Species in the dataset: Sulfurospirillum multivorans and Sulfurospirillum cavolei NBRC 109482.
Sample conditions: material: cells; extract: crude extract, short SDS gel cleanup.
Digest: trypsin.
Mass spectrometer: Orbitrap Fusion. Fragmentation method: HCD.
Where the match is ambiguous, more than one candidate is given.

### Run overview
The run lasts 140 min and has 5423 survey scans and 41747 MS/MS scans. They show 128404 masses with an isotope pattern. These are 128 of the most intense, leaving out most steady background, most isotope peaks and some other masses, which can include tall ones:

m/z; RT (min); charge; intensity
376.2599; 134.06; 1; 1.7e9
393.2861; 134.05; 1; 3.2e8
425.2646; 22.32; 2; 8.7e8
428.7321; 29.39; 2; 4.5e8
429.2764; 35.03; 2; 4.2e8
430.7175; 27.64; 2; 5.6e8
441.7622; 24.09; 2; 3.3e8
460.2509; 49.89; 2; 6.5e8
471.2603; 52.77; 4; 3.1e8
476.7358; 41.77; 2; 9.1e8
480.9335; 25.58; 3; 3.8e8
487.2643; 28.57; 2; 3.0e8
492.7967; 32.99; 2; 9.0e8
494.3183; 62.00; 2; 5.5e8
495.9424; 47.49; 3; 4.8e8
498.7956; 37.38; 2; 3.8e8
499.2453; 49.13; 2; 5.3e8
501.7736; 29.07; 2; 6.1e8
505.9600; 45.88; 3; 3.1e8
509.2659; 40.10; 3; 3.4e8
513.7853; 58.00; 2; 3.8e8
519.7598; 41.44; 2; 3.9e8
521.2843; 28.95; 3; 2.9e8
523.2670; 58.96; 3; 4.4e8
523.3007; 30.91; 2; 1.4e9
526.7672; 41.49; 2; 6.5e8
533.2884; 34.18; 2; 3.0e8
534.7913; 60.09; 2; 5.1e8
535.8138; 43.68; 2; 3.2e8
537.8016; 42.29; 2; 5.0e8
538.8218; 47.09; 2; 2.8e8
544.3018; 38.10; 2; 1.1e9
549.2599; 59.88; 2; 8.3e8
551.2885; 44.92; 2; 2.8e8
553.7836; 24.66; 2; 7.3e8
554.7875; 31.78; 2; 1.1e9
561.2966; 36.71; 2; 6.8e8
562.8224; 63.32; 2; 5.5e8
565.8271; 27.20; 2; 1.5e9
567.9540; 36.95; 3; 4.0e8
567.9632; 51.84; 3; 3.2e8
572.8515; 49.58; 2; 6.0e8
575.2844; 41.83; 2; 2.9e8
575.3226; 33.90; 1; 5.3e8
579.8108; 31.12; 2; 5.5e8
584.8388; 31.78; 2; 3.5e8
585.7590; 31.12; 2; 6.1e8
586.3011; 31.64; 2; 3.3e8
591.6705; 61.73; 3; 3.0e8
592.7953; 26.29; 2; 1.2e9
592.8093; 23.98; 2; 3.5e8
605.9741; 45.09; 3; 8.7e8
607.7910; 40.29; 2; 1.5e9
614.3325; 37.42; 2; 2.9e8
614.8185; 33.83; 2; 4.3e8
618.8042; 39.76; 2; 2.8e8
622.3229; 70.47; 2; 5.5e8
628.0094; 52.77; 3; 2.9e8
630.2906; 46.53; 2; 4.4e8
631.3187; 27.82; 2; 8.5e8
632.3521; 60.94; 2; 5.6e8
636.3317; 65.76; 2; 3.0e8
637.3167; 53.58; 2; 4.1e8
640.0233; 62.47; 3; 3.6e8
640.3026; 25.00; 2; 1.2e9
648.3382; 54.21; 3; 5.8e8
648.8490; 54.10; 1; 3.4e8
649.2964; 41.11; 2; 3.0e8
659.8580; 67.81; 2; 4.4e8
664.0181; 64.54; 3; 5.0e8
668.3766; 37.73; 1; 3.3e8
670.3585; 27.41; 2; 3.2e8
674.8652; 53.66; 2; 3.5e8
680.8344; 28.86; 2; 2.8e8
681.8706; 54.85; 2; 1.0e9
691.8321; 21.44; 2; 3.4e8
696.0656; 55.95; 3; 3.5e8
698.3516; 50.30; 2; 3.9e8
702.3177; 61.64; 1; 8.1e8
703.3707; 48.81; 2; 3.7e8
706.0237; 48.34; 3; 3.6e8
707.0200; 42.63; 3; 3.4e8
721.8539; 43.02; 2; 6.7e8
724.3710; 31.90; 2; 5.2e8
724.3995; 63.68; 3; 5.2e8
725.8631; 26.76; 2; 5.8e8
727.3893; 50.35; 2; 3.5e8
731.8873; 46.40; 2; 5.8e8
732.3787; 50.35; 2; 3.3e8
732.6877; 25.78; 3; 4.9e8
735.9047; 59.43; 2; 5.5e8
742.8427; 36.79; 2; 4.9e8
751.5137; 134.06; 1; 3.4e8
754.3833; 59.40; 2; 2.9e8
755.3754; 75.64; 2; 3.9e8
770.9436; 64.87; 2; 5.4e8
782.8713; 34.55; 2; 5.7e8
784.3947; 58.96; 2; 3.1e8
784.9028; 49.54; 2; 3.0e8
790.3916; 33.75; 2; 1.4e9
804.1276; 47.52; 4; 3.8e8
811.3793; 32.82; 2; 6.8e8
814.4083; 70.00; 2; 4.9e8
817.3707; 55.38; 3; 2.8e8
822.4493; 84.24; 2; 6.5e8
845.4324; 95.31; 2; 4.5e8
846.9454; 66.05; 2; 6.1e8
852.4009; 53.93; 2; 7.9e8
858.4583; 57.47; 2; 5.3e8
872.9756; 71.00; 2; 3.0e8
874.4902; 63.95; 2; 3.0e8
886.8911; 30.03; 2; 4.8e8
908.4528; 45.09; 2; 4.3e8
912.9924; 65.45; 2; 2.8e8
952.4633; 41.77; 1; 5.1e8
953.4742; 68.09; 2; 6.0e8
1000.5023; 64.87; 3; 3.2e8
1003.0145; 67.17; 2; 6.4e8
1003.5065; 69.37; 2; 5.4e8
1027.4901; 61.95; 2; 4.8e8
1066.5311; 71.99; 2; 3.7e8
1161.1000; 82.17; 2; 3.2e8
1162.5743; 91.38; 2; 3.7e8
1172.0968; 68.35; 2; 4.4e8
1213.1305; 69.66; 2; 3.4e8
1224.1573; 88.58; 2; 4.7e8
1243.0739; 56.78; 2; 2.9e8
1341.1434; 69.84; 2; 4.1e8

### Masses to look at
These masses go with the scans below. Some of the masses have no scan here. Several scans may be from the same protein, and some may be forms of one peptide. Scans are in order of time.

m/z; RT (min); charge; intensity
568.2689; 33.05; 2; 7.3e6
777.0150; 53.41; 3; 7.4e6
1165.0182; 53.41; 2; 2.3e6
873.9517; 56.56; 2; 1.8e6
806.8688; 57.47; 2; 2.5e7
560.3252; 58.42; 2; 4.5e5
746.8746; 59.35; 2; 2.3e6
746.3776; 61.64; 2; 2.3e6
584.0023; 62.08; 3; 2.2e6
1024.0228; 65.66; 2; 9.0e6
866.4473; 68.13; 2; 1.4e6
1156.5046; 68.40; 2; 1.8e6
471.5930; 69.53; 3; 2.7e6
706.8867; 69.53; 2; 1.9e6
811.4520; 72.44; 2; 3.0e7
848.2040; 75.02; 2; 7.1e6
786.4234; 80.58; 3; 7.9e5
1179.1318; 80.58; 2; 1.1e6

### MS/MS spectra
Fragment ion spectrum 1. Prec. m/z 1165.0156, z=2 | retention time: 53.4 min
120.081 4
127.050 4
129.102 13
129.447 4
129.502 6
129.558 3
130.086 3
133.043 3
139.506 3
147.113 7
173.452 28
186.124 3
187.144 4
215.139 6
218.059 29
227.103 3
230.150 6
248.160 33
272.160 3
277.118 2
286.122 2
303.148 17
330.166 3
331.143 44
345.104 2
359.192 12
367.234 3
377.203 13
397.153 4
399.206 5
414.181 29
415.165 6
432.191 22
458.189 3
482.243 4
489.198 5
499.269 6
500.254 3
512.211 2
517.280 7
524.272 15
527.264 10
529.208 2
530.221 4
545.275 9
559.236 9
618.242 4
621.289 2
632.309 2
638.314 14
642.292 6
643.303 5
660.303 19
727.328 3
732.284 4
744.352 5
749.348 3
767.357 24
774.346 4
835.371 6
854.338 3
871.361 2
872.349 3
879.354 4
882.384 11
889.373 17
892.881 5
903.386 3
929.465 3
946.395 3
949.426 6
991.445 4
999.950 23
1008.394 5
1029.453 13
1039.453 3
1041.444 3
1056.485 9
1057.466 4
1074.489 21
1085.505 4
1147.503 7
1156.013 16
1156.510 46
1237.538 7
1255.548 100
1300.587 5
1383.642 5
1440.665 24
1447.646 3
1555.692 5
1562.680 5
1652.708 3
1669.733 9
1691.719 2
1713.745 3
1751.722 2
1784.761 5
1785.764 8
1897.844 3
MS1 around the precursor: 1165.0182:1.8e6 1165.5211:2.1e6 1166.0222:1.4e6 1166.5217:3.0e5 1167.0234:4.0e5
ID: C(+57.02)GITLDNDGKPEFDENFETK
ID confidence: very strong
From: Thioredoxin reductase (SMUL_1623, A0AA86ANX5)
Interpreted peaks:
120.081 → F immonium
129.102 → y1-H2O+
130.086 → y1-NH3+
133.043 → a1+
147.113 → y1+
186.124 → int(GK)
187.144 → int(IT-CO)
215.139 → int(IT)
218.059 → b2+
227.103 → int(PE)
230.150 → y2-H2O+
248.160 → y2+
272.160 → int(GIT)
277.118 → int(EF)
303.148 → a3+
330.166 → int(TLD)
331.143 → b3+
345.104 → int(DND)
359.192 → y3-H2O+
377.203 → y3+
414.181 → b4-H2O+
432.191 → b4+
458.189 → int(LDND)
489.198 → int(PEFD)
517.280 → a5+
524.272 → y4+
527.264 → b5-H2O+
545.275 → b5+
618.242 → int(PEFDE)
621.289 → y5-NH3+
632.309 → a6+
638.314 → y5+
642.292 → b6-H2O+
660.303 → b6+
732.284 → int(PEFDEN)
749.348 → y6-H2O+
767.357 → y6+
774.346 → b7+
835.371 → y14++
871.361 → b8-H2O+
872.349 → b8-NH3+
882.384 → y7+
889.373 → b8+
892.881 → y15++
903.386 → b16++
946.395 → b9+
949.426 → y16++
991.445 → y17-NH3++
999.950 → y17++
1029.453 → y8+
1041.444 → b18++
1056.485 → y18++
1057.466 → b10-NH3+
1074.489 → b10+
1156.013 → prec-H2O++
1156.510 → prec-NH3++
1237.538 → y10-H2O+
1255.548 → y10+
1300.587 → b12+
1383.642 → y11+
1440.665 → y12+
1447.646 → b13+
1555.692 → y13+
1562.680 → b14+
1652.708 → y14-NH3+
1669.733 → y14+
1691.719 → b15+
1784.761 → y15+
1785.764 → y15+ 13C
1897.844 → y16+

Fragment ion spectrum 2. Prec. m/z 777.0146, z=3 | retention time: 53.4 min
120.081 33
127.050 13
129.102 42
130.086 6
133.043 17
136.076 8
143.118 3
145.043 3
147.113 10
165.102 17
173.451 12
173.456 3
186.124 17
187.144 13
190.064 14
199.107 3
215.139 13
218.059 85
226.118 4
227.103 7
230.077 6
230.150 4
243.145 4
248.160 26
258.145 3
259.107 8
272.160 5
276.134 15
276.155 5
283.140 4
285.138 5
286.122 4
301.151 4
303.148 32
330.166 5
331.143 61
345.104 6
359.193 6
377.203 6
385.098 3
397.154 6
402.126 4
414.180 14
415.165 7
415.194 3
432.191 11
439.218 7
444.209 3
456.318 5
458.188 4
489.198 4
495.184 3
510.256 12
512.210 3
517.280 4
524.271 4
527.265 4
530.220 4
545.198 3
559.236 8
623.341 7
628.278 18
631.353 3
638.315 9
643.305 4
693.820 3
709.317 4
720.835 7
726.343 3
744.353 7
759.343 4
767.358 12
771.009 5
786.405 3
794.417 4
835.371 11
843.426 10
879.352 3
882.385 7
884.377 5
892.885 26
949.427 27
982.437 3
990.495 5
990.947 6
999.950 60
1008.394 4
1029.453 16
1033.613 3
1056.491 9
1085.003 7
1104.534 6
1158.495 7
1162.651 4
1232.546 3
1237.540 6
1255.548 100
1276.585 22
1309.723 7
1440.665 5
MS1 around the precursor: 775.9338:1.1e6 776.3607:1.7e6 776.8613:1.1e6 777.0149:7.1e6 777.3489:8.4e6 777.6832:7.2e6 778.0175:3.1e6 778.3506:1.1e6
The same neutral mass as scan 1, at another charge and at about the same time. Shared peaks include that scan's y8+, y10+, y12+, y14++, y15++, y16++, y17++ and y18++.
ID: C(+57.02)GITLDNDGKPEFDENFETK
ID confidence: very strong
From: Thioredoxin reductase (SMUL_1623, A0AA86ANX5)
Interpreted peaks:
120.081 → F immonium
129.102 → y1-H2O+
130.086 → y1-NH3+
133.043 → a1+
147.113 → y1+
186.124 → int(GK)
187.144 → int(IT-CO)
190.064 → a2+
199.107 → int(PE-CO)
215.139 → int(IT)
218.059 → b2+
227.103 → int(PE)
230.077 → int(DN)
230.150 → y2-H2O+
248.160 → y2+
272.160 → int(GIT)
301.151 → int(DGK)
303.148 → a3+
330.166 → int(TLD)
331.143 → b3+
345.104 → int(DND)
359.193 → y3-H2O+
377.203 → y3+
402.126 → int(DNDG)
414.180 → b4-H2O+
415.194 → int(NDGK)
432.191 → b4+
444.209 → int(TLDN)
458.188 → int(LDND)
489.198 → int(PEFD)
524.271 → y4+
527.265 → b5-H2O+
628.278 → y10++
638.315 → y5+
720.835 → y12++
767.358 → y6+
771.009 → prec-H2O+++
835.371 → y14++
882.385 → y7+
884.377 → y15-NH3++
892.885 → y15++
949.427 → y16++
990.947 → y17-H2O++
999.950 → y17++
1029.453 → y8+
1056.491 → y18++
1085.003 → y19++
1158.495 → y9+
1237.540 → y10-H2O+
1255.548 → y10+
1440.665 → y12+
Looks chimeric with: FQGDNFGYIAYEK, 2+, precursor 776.36. Ions: b2+ 276.134, y2+ 276.155, y3+ 439.218, y4+ 510.256, y5+ 623.341, y6+ 786.405, y7+ 843.426, y8+ 990.495, y9+ 1104.534, y11+ 1276.585

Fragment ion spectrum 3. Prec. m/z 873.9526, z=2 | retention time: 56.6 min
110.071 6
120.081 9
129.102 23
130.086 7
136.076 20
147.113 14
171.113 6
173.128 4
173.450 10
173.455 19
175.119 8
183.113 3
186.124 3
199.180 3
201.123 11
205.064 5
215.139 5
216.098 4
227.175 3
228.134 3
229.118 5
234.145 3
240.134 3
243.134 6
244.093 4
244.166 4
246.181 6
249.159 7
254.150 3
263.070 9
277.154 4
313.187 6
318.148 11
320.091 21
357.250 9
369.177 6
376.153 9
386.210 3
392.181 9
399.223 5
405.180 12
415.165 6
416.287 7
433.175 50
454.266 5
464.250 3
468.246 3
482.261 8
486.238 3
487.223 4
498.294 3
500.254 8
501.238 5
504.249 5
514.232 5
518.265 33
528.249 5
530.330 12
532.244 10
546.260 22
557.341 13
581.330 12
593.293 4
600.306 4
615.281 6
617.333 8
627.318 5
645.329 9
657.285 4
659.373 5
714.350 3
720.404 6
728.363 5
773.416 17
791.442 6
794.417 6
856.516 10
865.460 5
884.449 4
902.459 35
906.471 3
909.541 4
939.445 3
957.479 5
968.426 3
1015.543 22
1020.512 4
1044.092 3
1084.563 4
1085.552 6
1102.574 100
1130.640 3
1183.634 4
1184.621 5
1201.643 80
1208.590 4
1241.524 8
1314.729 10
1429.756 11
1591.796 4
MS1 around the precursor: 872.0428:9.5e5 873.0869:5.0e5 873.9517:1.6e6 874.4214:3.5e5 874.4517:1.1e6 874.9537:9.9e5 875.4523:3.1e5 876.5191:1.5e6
ID: LGM(+15.99)DIVSIENENGLVK
ID confidence: very strong
From: Thioredoxin reductase (SMUL_1623, A0AA86ANX5)
Interpreted peaks:
129.102 → y1-H2O+
130.086 → y1-NH3+
147.113 → y1+
171.113 → b2+
173.128 → int(SI-CO)
183.113 → int(SI-H2O)
201.123 → int(SI)
205.064 → int(GM(+15.99))
215.139 → int(IE-CO)
216.098 → int(EN-CO)
229.118 → int(DI)
243.134 → int(IE)
244.093 → int(EN)
246.181 → y2+
254.150 → b3-CH4SO+
263.070 → int(M(+15.99)D)
318.148 → b3+
320.091 → int(GM(+15.99)D)
369.177 → b4-CH4SO+
376.153 → int(M(+15.99)DI)
405.180 → a4+
415.165 → b4-H2O+
416.287 → y4+
433.175 → b4+
482.261 → b5-CH4SO+
518.265 → a5+
528.249 → b5-H2O+
530.330 → y5+
546.260 → b5+
581.330 → b6-CH4SO+
617.333 → a6+
627.318 → b6-H2O+
645.329 → b6+
659.373 → y6+
714.350 → b7-H2O+
773.416 → y7+
884.449 → y8-H2O+
902.459 → y8+
1015.543 → y9+
1084.563 → y10-H2O+
1085.552 → y10-NH3+
1102.574 → y10+
1183.634 → y11-H2O+
1184.621 → y11-NH3+
1201.643 → y11+
1314.729 → y12+
1429.756 → y13+

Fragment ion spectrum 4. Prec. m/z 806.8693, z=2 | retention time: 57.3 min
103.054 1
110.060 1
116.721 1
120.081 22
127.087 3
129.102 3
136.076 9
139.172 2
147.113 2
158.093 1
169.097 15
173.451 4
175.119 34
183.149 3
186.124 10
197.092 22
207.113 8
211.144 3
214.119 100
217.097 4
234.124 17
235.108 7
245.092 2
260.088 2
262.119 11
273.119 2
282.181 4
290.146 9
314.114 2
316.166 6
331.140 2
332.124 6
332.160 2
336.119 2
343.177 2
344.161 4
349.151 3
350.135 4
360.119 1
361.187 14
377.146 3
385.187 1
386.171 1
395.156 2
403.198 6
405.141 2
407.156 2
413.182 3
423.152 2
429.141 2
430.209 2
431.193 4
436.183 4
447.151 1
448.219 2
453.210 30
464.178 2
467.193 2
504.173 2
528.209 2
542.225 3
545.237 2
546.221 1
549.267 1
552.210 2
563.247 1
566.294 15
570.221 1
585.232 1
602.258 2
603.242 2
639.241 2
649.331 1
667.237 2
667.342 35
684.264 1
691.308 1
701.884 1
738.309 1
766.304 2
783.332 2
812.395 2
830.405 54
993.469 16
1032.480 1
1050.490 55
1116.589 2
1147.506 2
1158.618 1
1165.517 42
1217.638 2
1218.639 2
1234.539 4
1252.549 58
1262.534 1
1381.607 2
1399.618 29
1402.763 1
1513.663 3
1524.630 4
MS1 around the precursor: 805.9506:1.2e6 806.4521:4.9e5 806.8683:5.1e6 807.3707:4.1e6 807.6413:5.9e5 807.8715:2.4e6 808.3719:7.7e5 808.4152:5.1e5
ID: VNFSDGYYTIYDR
ID confidence: very strong
From: Thioredoxin reductase (SMUL_1623, A0AA86ANX5)
Interpreted peaks:
120.081 → F immonium
136.076 → Y immonium
158.093 → y1-NH3+
175.119 → y1+
186.124 → a2+
197.092 → b2-NH3+
207.113 → int(FS-CO)
214.119 → b2+
217.097 → int(FS-H2O)
234.124 → int(NF-CO)
235.108 → int(FS)
260.088 → int(SDG)
262.119 → int(NF)
273.119 → y2-NH3+
290.146 → y2+
331.140 → int(NFS-H2O)
332.124 → int(FSD-H2O)
336.119 → int(DGY)
343.177 → b3-H2O+
344.161 → b3-NH3+
349.151 → int(NFS)
350.135 → int(FSD)
361.187 → b3+
407.156 → int(FSDG)
423.152 → int(SDGY)
430.209 → b4-H2O+
431.193 → b4-NH3+
436.183 → y3-NH3+
448.219 → b4+
453.210 → y3+
464.178 → int(NFSD)
545.237 → b5-H2O+
546.221 → b5-NH3+
549.267 → y4-NH3+
563.247 → b5+
566.294 → y4+
602.258 → b6-H2O+
603.242 → b6-NH3+
649.331 → y5-H2O+
667.342 → y5+
691.308 → y11-H2O++
766.304 → b7-NH3+
783.332 → b7+
812.395 → y6-H2O+
830.405 → y6+
993.469 → y7+
1032.480 → y8-H2O+
1050.490 → y8+
1147.506 → y9-H2O+
1165.517 → y9+
1234.539 → y10-H2O+
1252.549 → y10+
1381.607 → y11-H2O+
1399.618 → y11+
1513.663 → y12+

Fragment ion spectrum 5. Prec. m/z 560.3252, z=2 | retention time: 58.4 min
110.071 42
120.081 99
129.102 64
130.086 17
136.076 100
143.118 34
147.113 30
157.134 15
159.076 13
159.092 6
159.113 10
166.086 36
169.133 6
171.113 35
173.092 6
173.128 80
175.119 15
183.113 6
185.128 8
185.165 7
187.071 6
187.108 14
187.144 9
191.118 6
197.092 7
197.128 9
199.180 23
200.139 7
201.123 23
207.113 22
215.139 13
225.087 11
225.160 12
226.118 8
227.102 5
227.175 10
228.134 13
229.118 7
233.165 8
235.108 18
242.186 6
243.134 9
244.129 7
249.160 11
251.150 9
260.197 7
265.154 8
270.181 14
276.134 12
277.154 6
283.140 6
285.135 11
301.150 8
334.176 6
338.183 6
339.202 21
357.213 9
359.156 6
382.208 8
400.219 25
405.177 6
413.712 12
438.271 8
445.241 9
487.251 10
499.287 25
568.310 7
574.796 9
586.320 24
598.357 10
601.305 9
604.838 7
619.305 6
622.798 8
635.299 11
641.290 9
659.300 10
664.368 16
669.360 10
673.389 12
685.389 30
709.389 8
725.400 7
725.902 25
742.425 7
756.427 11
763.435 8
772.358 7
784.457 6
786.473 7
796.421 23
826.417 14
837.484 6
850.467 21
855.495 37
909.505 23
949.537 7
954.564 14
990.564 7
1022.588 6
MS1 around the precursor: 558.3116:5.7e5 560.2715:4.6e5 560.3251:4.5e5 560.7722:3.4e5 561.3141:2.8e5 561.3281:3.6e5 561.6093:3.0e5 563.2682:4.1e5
ID: GLYLAGDIAVK
ID confidence: strong
From: Thioredoxin reductase (SMUL_1623, A0AA86ANX5)
Interpreted peaks:
129.102 → y1-H2O+
130.086 → y1-NH3+
136.076 → Y immonium
143.118 → a2+
147.113 → y1+
171.113 → b2+
334.176 → b3+
673.389 → y7+
786.473 → y8+
949.537 → y9+
Looks chimeric with: DATASNVILSYNTAIK, 3+, precursor 560.97. Ions: b2+ 187.071, y2+ 260.197, b4+ 359.156, b7+ 659.300, y6+ 709.389, y7+ 796.421, y8+ 909.505, y9+ 1022.588

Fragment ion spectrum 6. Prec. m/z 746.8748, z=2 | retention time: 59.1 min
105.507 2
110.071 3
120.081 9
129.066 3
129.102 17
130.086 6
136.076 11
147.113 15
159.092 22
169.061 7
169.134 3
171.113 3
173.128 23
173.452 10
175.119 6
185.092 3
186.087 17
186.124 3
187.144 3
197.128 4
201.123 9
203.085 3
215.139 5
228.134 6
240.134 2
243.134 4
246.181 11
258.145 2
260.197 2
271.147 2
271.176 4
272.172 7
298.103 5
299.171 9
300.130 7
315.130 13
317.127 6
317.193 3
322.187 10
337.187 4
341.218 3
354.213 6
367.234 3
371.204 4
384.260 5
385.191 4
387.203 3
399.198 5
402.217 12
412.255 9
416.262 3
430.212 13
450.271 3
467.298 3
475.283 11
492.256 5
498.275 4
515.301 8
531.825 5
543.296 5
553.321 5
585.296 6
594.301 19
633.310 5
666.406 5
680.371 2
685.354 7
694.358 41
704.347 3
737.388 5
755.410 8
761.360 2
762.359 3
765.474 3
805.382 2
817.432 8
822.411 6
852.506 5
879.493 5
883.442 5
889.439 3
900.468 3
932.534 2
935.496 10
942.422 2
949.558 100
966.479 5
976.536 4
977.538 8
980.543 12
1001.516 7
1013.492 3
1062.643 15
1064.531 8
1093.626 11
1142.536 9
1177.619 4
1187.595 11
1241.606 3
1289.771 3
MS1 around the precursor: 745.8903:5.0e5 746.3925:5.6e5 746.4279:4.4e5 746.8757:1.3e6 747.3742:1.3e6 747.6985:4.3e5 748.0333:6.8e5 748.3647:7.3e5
ID: GQEIELQGSIDFR at M+1
ID confidence: very strong
From: Thioredoxin reductase (SMUL_1623, A0AA86ANX5)
Interpreted peaks:
120.081 → F immonium
169.061 → b2-NH3+
175.119 → y1+
186.087 → b2+
298.103 → b3-NH3+
315.130 → b3+
322.187 → y2+
694.358 → y6+
805.382 → y7-NH3+
822.411 → y7+
935.496 → y8+
1064.531 → y9+
1177.619 → y10+

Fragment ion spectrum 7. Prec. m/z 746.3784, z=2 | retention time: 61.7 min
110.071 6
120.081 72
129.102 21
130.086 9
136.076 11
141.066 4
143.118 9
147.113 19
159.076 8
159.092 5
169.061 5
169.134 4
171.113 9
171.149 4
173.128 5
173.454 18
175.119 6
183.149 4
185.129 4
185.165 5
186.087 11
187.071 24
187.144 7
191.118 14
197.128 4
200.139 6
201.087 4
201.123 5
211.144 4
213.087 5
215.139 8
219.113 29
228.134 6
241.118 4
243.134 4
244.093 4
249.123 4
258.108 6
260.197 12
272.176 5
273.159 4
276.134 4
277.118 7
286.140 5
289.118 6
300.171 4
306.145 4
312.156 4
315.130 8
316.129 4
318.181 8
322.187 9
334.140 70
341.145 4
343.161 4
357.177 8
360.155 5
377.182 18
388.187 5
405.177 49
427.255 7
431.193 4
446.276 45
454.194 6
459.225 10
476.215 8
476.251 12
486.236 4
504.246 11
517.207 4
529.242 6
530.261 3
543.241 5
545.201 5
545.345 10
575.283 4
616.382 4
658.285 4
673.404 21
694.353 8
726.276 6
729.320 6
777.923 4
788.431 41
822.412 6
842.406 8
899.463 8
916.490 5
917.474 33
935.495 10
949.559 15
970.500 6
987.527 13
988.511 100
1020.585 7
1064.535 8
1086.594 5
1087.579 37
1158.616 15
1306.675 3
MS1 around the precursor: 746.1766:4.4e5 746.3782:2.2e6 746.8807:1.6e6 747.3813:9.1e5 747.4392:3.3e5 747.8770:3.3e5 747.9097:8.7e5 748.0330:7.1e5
ID: GQEIELQGSIDFR
ID confidence: very strong
From: Thioredoxin reductase (SMUL_1623, A0AA86ANX5)
Interpreted peaks:
120.081 → F immonium
169.061 → b2-NH3+
175.119 → y1+
186.087 → b2+
315.130 → b3+
322.187 → y2+
694.353 → y6+
822.412 → y7+
935.495 → y8+
1064.535 → y9+
1306.675 → y11+

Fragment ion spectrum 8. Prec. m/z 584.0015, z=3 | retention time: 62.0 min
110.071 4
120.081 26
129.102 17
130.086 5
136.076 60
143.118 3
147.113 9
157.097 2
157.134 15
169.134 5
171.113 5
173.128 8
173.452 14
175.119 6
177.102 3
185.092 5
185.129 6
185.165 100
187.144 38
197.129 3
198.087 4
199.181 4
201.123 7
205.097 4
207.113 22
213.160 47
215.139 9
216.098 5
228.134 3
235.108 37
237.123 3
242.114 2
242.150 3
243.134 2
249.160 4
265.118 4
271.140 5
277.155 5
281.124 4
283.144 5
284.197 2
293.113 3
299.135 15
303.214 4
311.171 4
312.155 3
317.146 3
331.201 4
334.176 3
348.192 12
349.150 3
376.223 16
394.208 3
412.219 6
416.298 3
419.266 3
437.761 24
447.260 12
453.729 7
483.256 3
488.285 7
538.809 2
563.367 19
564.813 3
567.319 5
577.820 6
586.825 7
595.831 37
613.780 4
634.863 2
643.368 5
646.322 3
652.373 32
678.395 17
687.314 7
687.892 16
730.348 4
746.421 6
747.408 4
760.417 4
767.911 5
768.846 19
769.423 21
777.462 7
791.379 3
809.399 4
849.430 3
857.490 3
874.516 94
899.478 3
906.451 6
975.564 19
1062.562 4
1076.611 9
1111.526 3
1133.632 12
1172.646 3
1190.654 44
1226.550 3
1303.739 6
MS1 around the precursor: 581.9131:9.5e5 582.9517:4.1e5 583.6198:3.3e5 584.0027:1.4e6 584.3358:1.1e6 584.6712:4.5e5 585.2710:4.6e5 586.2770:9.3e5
ID: VIYAIGGTTPVDFLRK
ID confidence: very strong
From: Thioredoxin reductase (SMUL_1623, A0AA86ANX5)
Interpreted peaks:
120.081 → F immonium
129.102 → y1-H2O+
130.086 → y1-NH3+
136.076 → Y immonium
143.118 → int(IG-CO)
147.113 → y1+
157.134 → int(AI-CO)
169.134 → int(PV-CO)
171.113 → int(IG)
185.129 → int(AI)
185.165 → a2+
197.129 → int(PV)
198.087 → int(GGT-H2O)
207.113 → int(YA-CO)
213.160 → b2+
216.098 → int(GGT)
228.134 → int(IGG)
235.108 → int(YA)
242.150 → int(AIG)
249.160 → int(IY-CO)
277.155 → int(IY)
303.214 → y2+
312.155 → int(PVD)
317.146 → int(GGTT)
348.192 → int(IYA)
376.223 → b3+
416.298 → y3+
419.266 → a4+
437.761 → y7++
447.260 → b4+
488.285 → y8++
538.809 → y9++
563.367 → y4+
567.319 → y10++
586.825 → y11-H2O++
595.831 → y11++
643.368 → y12-H2O++
652.373 → y12++
678.395 → y5+
687.892 → y13++
760.417 → y14-H2O++
769.423 → y14++
777.462 → y6+
857.490 → y7-NH3+
874.516 → y7+
975.564 → y8+
1076.611 → y9+
1133.632 → y10+
1172.646 → y11-H2O+
1190.654 → y11+
1303.739 → y12+

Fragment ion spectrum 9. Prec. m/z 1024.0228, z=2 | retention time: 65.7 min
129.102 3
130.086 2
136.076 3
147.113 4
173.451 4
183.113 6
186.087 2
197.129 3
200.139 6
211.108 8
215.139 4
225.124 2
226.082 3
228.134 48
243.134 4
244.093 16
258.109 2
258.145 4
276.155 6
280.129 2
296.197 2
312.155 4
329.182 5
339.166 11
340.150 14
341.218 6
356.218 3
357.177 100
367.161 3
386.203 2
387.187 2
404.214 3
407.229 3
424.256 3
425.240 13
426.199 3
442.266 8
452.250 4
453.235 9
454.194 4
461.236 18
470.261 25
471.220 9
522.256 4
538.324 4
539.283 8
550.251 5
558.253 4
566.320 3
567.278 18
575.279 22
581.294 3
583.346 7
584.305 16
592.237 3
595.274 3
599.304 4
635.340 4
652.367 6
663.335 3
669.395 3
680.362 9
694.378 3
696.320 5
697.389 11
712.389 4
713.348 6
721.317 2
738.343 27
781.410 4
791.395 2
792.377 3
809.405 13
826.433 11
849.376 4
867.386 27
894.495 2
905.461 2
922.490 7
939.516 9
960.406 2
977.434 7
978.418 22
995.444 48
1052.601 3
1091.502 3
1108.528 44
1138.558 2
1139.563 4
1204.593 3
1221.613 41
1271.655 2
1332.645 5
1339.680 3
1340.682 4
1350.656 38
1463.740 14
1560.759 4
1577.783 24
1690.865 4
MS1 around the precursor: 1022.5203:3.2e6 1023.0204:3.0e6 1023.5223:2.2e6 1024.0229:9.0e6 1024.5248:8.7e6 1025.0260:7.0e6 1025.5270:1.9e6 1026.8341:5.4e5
ID: LNEINLELIQEYNGQEK
ID confidence: very strong
From: Thioredoxin reductase (SMUL_1623, A0AA86ANX5)
Interpreted peaks:
129.102 → y1-H2O+
130.086 → y1-NH3+
136.076 → Y immonium
147.113 → y1+
186.087 → int(GQ)
200.139 → a2+
211.108 → b2-NH3+
215.139 → int(EI-CO)
225.124 → int(EI-H2O)
226.082 → int(NE-H2O)
228.134 → b2+
243.134 → int(EI)
244.093 → int(NE)
258.109 → int(QE)
258.145 → y2-H2O+
276.155 → y2+
329.182 → a3+
339.166 → b3-H2O+
340.150 → b3-NH3+
341.218 → int(INL)
356.218 → int(LEL)
357.177 → b3+
386.203 → y3-H2O+
387.187 → y3-NH3+
404.214 → y3+
442.266 → a4+
452.250 → b4-H2O+
453.235 → b4-NH3+
461.236 → y4+
470.261 → b4+
471.220 → int(NEIN)
558.253 → y5-NH3+
567.278 → b5-NH3+
575.279 → y5+
584.305 → b5+
669.395 → a6+
680.362 → b6-NH3+
697.389 → b6+
721.317 → y6-NH3+
738.343 → y6+
809.405 → b7-NH3+
826.433 → b7+
849.376 → y7-H2O+
867.386 → y7+
922.490 → b8-NH3+
939.516 → b8+
977.434 → y8-H2O+
978.418 → y8-NH3+
995.444 → y8+
1052.601 → b9+
1091.502 → y9-NH3+
1108.528 → y9+
1204.593 → y10-NH3+
1221.613 → y10+
1332.645 → y11-H2O+
1350.656 → y11+
1463.740 → y12+
1560.759 → y13-NH3+
1577.783 → y13+
1690.865 → y14+

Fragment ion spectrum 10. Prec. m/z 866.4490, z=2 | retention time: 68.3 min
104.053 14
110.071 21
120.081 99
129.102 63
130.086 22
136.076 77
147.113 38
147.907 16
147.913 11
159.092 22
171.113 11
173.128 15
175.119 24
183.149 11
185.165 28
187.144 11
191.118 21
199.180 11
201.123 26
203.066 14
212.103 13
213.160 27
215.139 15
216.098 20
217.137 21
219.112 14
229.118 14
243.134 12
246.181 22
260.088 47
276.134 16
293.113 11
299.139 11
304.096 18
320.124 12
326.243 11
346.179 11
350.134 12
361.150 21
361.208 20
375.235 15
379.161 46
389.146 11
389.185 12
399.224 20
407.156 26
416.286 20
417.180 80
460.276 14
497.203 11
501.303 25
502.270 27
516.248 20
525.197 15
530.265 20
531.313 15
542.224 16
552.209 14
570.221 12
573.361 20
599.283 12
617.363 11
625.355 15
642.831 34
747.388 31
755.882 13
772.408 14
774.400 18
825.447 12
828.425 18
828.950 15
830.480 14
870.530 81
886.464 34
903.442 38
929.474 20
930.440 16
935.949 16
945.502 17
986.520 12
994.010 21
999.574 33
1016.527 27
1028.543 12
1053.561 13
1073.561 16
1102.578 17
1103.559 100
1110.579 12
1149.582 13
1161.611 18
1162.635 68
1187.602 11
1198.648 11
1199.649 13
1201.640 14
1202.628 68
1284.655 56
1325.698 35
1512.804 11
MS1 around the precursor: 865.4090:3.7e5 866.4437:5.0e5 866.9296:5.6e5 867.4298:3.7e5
Relative to scan 3, this peptide measures about 15.01 Da lighter. Recurring here: scan 3's b2+, y1+, y2+ and y4+.
ID: LGMDIVSIENEN(+0.98)GLVK
ID confidence: very strong
From: Thioredoxin reductase (SMUL_1623, A0AA86ANX5)
Interpreted peaks:
104.053 → M immonium
129.102 → y1-H2O+
130.086 → y1-NH3+
147.113 → y1+
171.113 → b2+
246.181 → y2+
304.096 → int(GMD)
389.185 → a4+
416.286 → y4+
417.180 → b4+
502.270 → a5+
530.265 → b5+
531.313 → y5+
774.400 → y7+
903.442 → y8+
1016.527 → y9+
1103.559 → y10+
1202.628 → y11+

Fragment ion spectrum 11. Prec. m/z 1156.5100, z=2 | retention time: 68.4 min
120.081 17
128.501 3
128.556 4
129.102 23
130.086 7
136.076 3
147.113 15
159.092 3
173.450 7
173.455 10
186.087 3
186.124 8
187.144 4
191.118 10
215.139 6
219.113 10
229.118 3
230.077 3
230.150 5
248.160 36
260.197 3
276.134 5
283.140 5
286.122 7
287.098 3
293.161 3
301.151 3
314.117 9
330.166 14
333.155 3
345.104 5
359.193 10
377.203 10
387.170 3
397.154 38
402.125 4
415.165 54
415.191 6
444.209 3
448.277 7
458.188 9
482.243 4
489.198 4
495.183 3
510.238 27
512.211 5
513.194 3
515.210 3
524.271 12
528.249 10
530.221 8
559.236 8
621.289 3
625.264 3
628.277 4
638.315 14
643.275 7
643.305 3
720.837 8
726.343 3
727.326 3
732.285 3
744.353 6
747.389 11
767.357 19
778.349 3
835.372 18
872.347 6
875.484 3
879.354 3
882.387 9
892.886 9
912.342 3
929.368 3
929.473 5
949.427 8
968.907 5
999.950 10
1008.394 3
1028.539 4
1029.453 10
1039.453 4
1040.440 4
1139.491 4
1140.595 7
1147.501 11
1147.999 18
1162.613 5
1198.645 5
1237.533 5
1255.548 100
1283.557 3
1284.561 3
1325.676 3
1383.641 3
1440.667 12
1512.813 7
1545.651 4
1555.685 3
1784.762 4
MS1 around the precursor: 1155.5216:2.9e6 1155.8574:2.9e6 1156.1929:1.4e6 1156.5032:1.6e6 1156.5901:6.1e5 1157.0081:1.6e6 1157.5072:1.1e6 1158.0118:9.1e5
Relative to scan 1, the neutral mass is about 17.01 Da lighter. The peaks in common include scan 1's y11+, y12+, y13+, y14++, y15+, y15++, y16++ and y17++. Shifted by that mass: that scan's b8+ to 872.347, b9+ to 929.368, b12+ to 1283.557, b14+ to 1545.651.
ID: C(+39.99)GITLDNDGKPEFDENFETK
ID confidence: moderate
From: Thioredoxin reductase (SMUL_1623, A0AA86ANX5), if the peptide is right
Interpreted peaks:
120.081 → F immonium
129.102 → y1-H2O+
130.086 → y1-NH3+
147.113 → y1+
186.124 → int(GK)
187.144 → int(IT-CO)
215.139 → int(IT)
229.118 → int(LD)
230.077 → int(DN)
230.150 → y2-H2O+
248.160 → y2+
286.122 → a3+
287.098 → int(NDG)
301.151 → int(DGK)
314.117 → b3+
330.166 → int(TLD)
345.104 → int(DND)
359.193 → y3-H2O+
377.203 → y3+
387.170 → a4+
397.154 → b4-H2O+
402.125 → int(DNDG)
415.165 → b4+
415.191 → int(NDGK)
444.209 → int(TLDN)
458.188 → int(LDND)
489.198 → int(PEFD)
510.238 → b5-H2O+
524.271 → y4+
528.249 → b5+
621.289 → y5-NH3+
625.264 → b6-H2O+
628.277 → y10++
638.315 → y5+
643.275 → b6+
720.837 → y12++
732.285 → int(PEFDEN)
767.357 → y6+
778.349 → y13++
835.372 → y14++
872.347 → b8+
882.387 → y7+
892.886 → y15++
912.342 → b9-NH3+
929.368 → b9+
949.427 → y16++
999.950 → y17++
1029.453 → y8+
1039.453 → b10-H2O+
1040.440 → b10-NH3+
1147.501 → prec-H2O++
1147.999 → prec-NH3++
1237.533 → y10-H2O+
1255.548 → y10+
1283.557 → b12+
1284.561 → b12+ 13C
1383.641 → y11+
1440.667 → y12+
1545.651 → b14+
1555.685 → y13+
1784.762 → y15+

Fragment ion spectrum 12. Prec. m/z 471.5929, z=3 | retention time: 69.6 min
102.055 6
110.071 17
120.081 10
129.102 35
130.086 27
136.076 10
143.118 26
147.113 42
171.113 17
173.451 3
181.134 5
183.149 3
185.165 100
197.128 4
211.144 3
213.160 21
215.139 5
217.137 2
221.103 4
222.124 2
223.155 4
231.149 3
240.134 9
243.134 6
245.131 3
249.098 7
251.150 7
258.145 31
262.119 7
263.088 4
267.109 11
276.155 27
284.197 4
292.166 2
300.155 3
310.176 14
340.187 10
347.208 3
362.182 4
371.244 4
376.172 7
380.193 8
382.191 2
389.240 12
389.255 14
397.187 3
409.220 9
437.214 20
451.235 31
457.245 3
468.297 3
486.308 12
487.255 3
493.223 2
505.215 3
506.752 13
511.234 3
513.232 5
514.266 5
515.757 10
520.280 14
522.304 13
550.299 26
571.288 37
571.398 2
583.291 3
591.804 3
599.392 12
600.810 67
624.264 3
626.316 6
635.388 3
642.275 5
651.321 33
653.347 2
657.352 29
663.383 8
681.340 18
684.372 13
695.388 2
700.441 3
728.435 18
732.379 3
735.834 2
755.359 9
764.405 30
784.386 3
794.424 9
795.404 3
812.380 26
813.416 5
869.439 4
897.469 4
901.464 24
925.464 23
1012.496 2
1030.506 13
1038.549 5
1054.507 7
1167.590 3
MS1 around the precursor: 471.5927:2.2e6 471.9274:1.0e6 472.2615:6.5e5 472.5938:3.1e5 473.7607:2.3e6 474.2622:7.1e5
ID: VLGLEHIMMIEK
ID confidence: very strong
From: Thioredoxin reductase (SMUL_1623, A0AA86ANX5)
Interpreted peaks:
102.055 → E immonium
110.071 → H immonium
129.102 → y1-H2O+
130.086 → y1-NH3+
143.118 → int(LG-CO)
147.113 → y1+
171.113 → int(LG)
185.165 → a2+
213.160 → b2+
215.139 → int(LE-CO)
217.137 → int(IM-CO)
223.155 → int(HI-CO)
243.134 → int(LE)
245.131 → int(IM)
249.098 → int(EH-H2O)
251.150 → int(HI)
258.145 → y2-H2O+
263.088 → int(MM)
267.109 → int(EH)
276.155 → y2+
284.197 → int(LGL)
300.155 → int(GLE)
362.182 → int(LEH-H2O)
376.172 → int(IMM)
380.193 → int(LEH)
382.191 → int(HIM)
389.240 → y3+
437.214 → int(GLEH)
451.235 → y7++
505.215 → int(MMIE)
506.752 → y8-H2O++
511.234 → int(EHIM)
513.232 → int(HIMM)
515.757 → y8++
520.280 → y4+
591.804 → y10-H2O++
600.810 → y10++
651.321 → y5+
657.352 → y11++
764.405 → y6+
901.464 → y7+
1012.496 → y8-H2O+
1030.506 → y8+

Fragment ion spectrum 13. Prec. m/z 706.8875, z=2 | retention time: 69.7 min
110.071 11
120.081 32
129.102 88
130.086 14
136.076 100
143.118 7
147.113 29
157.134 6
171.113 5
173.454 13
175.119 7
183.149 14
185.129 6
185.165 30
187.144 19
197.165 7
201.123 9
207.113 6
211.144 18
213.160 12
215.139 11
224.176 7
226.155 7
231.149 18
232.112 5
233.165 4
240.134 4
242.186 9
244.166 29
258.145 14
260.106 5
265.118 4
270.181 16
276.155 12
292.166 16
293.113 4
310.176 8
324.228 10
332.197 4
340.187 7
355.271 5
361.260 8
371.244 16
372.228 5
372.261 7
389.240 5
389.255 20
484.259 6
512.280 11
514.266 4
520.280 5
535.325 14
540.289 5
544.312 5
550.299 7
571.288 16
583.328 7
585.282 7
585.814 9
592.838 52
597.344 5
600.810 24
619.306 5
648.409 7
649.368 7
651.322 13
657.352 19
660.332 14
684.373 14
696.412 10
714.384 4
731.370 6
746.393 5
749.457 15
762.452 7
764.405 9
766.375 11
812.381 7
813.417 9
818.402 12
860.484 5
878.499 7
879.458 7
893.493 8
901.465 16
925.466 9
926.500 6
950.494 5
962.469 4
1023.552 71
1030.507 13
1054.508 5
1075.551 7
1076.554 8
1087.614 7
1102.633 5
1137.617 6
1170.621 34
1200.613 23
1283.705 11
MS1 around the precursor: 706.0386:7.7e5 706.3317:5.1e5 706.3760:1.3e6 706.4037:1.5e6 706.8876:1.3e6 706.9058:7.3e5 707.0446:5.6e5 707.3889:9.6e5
Same neutral mass as scan 12, in a different charge state and at about the same time. Recurring here: that scan's y3+, y4+, y5+, y6+, y7+, y8+, y10++ and y11++.
ID: VLGLEHIMMIEK
ID confidence: very strong
From: Thioredoxin reductase (SMUL_1623, A0AA86ANX5)
Interpreted peaks:
110.071 → H immonium
129.102 → y1-H2O+
130.086 → y1-NH3+
147.113 → y1+
185.165 → a2+
213.160 → b2+
242.186 → a3+
258.145 → y2-H2O+
270.181 → b3+
276.155 → y2+
389.240 → y3+
520.280 → y4+
600.810 → y10++
649.368 → b6+
651.322 → y5+
657.352 → y11++
746.393 → y6-H2O+
762.452 → b7+
764.405 → y6+
893.493 → b8+
901.465 → y7+
1030.507 → y8+
1137.617 → b10+
1200.613 → y10+
Looks chimeric with: KLFPLEIGGFYK, 2+, precursor 706.40. Ions: y2+ 310.176, b3+ 389.255, y4+ 514.266, y5+ 571.288, y6+ 684.373, y7+ 813.417, y8+ 926.500, y9+ 1023.552, b10+ 1102.633, y10+ 1170.621, y11+ 1283.705

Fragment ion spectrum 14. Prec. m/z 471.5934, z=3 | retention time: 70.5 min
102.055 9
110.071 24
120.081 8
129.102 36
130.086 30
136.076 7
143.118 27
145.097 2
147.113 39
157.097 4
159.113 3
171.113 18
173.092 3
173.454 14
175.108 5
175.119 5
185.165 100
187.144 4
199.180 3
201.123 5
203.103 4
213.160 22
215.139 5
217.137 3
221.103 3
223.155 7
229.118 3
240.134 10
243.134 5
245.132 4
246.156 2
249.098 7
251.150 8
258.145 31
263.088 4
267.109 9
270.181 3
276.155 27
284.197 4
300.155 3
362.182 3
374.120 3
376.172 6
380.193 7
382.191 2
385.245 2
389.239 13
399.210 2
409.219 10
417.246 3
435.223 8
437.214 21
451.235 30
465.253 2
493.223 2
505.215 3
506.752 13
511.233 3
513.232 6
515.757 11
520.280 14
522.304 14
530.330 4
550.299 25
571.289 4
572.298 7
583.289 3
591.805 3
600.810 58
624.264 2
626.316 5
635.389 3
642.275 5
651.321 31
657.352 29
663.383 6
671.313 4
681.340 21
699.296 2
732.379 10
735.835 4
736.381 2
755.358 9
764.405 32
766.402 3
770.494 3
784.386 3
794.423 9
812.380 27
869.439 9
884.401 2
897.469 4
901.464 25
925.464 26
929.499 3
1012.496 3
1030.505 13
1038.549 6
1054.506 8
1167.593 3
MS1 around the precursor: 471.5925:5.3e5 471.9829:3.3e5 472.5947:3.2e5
Same precursor as scan 12. The peaks in common include scan 12's y5+, y6+, y7+, y7++, y8+, y8++, y10++ and y11++.
ID: VLGLEHIMMIEK
ID confidence: very strong
From: Thioredoxin reductase (SMUL_1623, A0AA86ANX5)
Interpreted peaks:
102.055 → E immonium
110.071 → H immonium
129.102 → y1-H2O+
130.086 → y1-NH3+
143.118 → int(LG-CO)
147.113 → y1+
171.113 → int(LG)
185.165 → a2+
213.160 → b2+
215.139 → int(LE-CO)
217.137 → int(IM-CO)
223.155 → int(HI-CO)
243.134 → int(LE)
245.132 → int(IM)
249.098 → int(EH-H2O)
251.150 → int(HI)
258.145 → y2-H2O+
263.088 → int(MM)
267.109 → int(EH)
270.181 → b3+
276.155 → y2+
284.197 → int(LGL)
300.155 → int(GLE)
362.182 → int(LEH-H2O)
376.172 → int(IMM)
380.193 → int(LEH)
382.191 → int(HIM)
389.239 → y3+
437.214 → int(GLEH)
451.235 → y7++
505.215 → int(MMIE)
506.752 → y8-H2O++
511.233 → int(EHIM)
513.232 → int(HIMM)
515.757 → y8++
520.280 → y4+
572.298 → y9++
591.805 → y10-H2O++
600.810 → y10++
651.321 → y5+
657.352 → y11++
764.405 → y6+
901.464 → y7+
1012.496 → y8-H2O+
1030.505 → y8+

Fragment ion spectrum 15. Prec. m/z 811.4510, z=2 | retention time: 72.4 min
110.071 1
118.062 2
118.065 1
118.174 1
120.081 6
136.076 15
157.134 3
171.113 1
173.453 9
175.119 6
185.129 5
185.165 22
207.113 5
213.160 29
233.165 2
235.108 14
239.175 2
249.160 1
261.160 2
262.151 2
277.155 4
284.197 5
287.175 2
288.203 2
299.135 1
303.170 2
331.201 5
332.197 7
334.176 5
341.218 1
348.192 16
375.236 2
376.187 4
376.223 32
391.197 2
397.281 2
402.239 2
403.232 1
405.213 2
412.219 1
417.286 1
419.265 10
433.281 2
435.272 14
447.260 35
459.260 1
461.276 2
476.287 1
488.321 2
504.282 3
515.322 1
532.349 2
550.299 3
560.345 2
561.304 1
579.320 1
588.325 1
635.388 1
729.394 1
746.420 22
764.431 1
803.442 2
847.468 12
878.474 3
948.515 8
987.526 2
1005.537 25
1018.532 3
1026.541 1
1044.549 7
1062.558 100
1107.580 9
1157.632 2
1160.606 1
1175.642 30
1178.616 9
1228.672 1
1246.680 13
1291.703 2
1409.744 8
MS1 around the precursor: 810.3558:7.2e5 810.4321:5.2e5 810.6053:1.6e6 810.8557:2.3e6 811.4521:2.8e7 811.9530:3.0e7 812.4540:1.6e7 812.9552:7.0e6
Relative to scan 8, the neutral mass is about 128.10 Da lighter. Recurring here: that scan's b2+, b3+ and b4+. Shifted by that mass: scan 8's y2+ to 175.119 (y1+ here), y3+ to 288.203 (y2+ here), y4+ to 435.272 (y3+ here), y5+ to 550.299 (y4+ here), y7+ to 746.420 (y6+ here).
ID: VIYAIGGTTPVDFLR
ID confidence: very strong
From: Thioredoxin reductase (SMUL_1623, A0AA86ANX5)
Interpreted peaks:
120.081 → F immonium
136.076 → Y immonium
157.134 → int(AI-CO)
171.113 → int(IG)
175.119 → y1+
185.129 → int(AI)
185.165 → a2+
207.113 → int(YA-CO)
213.160 → b2+
233.165 → int(FL-CO)
235.108 → int(YA)
249.160 → int(IY-CO)
261.160 → int(FL)
277.155 → int(IY)
288.203 → y2+
348.192 → int(IYA)
376.187 → int(DFL)
376.223 → b3+
405.213 → int(YAIG)
419.265 → a4+
435.272 → y3+
447.260 → b4+
461.276 → int(IYAI)
532.349 → a5+
550.299 → y4+
560.345 → b5+
579.320 → y11-H2O++
588.325 → y11++
729.394 → y6-NH3+
746.420 → y6+
847.468 → y7+
948.515 → y8+
987.526 → y9-H2O+
1005.537 → y9+
1044.549 → y10-H2O+
1062.558 → y10+
1157.632 → y11-H2O+
1175.642 → y11+
1228.672 → y12-H2O+
1246.680 → y12+
1409.744 → y13+

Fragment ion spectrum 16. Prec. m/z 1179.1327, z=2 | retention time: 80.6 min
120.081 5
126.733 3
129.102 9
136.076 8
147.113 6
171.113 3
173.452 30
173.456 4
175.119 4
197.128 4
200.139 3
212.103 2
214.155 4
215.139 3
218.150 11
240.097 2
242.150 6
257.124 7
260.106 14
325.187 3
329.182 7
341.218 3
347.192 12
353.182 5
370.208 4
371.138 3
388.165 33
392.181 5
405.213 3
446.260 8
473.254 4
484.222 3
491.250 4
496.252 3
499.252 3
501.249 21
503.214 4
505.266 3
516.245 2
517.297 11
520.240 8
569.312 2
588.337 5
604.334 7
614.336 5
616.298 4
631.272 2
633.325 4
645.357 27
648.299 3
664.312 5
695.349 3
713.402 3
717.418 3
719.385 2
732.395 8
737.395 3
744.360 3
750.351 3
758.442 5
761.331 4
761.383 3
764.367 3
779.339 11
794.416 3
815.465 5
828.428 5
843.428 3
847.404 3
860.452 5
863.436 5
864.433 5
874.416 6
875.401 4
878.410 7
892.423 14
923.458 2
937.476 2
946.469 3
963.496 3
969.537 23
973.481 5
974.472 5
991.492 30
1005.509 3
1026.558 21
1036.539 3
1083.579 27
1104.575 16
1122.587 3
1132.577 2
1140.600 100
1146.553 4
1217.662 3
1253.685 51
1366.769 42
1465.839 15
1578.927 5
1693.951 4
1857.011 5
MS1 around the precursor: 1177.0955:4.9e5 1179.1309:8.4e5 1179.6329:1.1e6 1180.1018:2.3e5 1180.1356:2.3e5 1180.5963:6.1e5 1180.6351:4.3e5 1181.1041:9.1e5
ID: MQQIYDLVIIGGGPGGIGAAVEAK
ID confidence: very strong
From: Thioredoxin reductase (SMUL_1623, A0AA86ANX5)
Interpreted peaks:
129.102 → y1-H2O+
136.076 → Y immonium
147.113 → y1+
171.113 → int(IG)
200.139 → y2-H2O+
212.103 → int(GGP)
214.155 → int(QI-CO)
218.150 → y2+
242.150 → int(QI)
257.124 → int(QQ)
260.106 → b2+
325.187 → int(PGGI)
329.182 → y3-H2O+
341.218 → int(IIGG)
347.192 → y3+
370.208 → int(QQI)
371.138 → b3-NH3+
388.165 → b3+
392.181 → int(IYD)
405.213 → int(QIY)
446.260 → y4+
473.254 → a4+
484.222 → b4-NH3+
491.250 → int(YDLV)
501.249 → b4+
505.266 → y12-NH3++
517.297 → y5+
520.240 → int(QIYD)
588.337 → y6+
645.357 → y7+
664.312 → b5+
758.442 → y8+
761.331 → b6-H2O+
779.339 → b6+
815.465 → y9+
864.433 → a7+
874.416 → b7-H2O+
875.401 → b7-NH3+
892.423 → b7+
963.496 → a8+
969.537 → y11+
973.481 → b8-H2O+
974.472 → b8-NH3+
991.492 → b8+
1026.558 → y12+
1083.579 → y13+
1104.575 → b9+
1122.587 → y14-H2O+
1140.600 → y14+
1217.662 → b10+
1253.685 → y15+
1366.769 → y16+
1465.839 → y17+
1578.927 → y18+
1693.951 → y19+
1857.011 → y20+

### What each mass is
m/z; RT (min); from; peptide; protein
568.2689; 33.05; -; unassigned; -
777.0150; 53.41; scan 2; C(+57.02)GITLDNDGKPEFDENFETK; Thioredoxin reductase (A0AA86ANX5)
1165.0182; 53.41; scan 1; C(+57.02)GITLDNDGKPEFDENFETK; Thioredoxin reductase (A0AA86ANX5)
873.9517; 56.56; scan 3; LGM(+15.99)DIVSIENENGLVK; Thioredoxin reductase (A0AA86ANX5)
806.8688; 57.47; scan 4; VNFSDGYYTIYDR; Thioredoxin reductase (A0AA86ANX5)
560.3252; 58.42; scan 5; GLYLAGDIAVK; Thioredoxin reductase (A0AA86ANX5)
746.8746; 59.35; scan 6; GQEIELQGSIDFR at M+1; Thioredoxin reductase (A0AA86ANX5)
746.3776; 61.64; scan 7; GQEIELQGSIDFR; Thioredoxin reductase (A0AA86ANX5)
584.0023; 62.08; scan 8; VIYAIGGTTPVDFLRK; Thioredoxin reductase (A0AA86ANX5)
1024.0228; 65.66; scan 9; LNEINLELIQEYNGQEK; Thioredoxin reductase (A0AA86ANX5)
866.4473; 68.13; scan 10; LGMDIVSIENEN(+0.98)GLVK; Thioredoxin reductase (A0AA86ANX5)
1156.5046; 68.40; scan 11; C(+39.99)GITLDNDGKPEFDENFETK (uncertain); Thioredoxin reductase (A0AA86ANX5), if the peptide is right
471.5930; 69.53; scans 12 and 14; VLGLEHIMMIEK; Thioredoxin reductase (A0AA86ANX5)
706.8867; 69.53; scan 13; VLGLEHIMMIEK; Thioredoxin reductase (A0AA86ANX5)
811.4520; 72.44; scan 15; VIYAIGGTTPVDFLR; Thioredoxin reductase (A0AA86ANX5)
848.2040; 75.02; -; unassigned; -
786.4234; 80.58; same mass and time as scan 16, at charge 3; MQQIYDLVIIGGGPGGIGAAVEAK; Thioredoxin reductase (A0AA86ANX5)
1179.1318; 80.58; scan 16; MQQIYDLVIIGGGPGGIGAAVEAK; Thioredoxin reductase (A0AA86ANX5)

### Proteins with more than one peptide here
- Scans 1, 2, 3, 4, 5, 6, 7, 8, 9, 10, 12, 13, 14, 15 and 16: 10 peptides of Thioredoxin reductase (SMUL_1623, A0AA86ANX5). These scans cover residues 1-36, 60-72, 196-212, 217-281 and 284-294 of its 317 residues. Scan 11 may belong here too.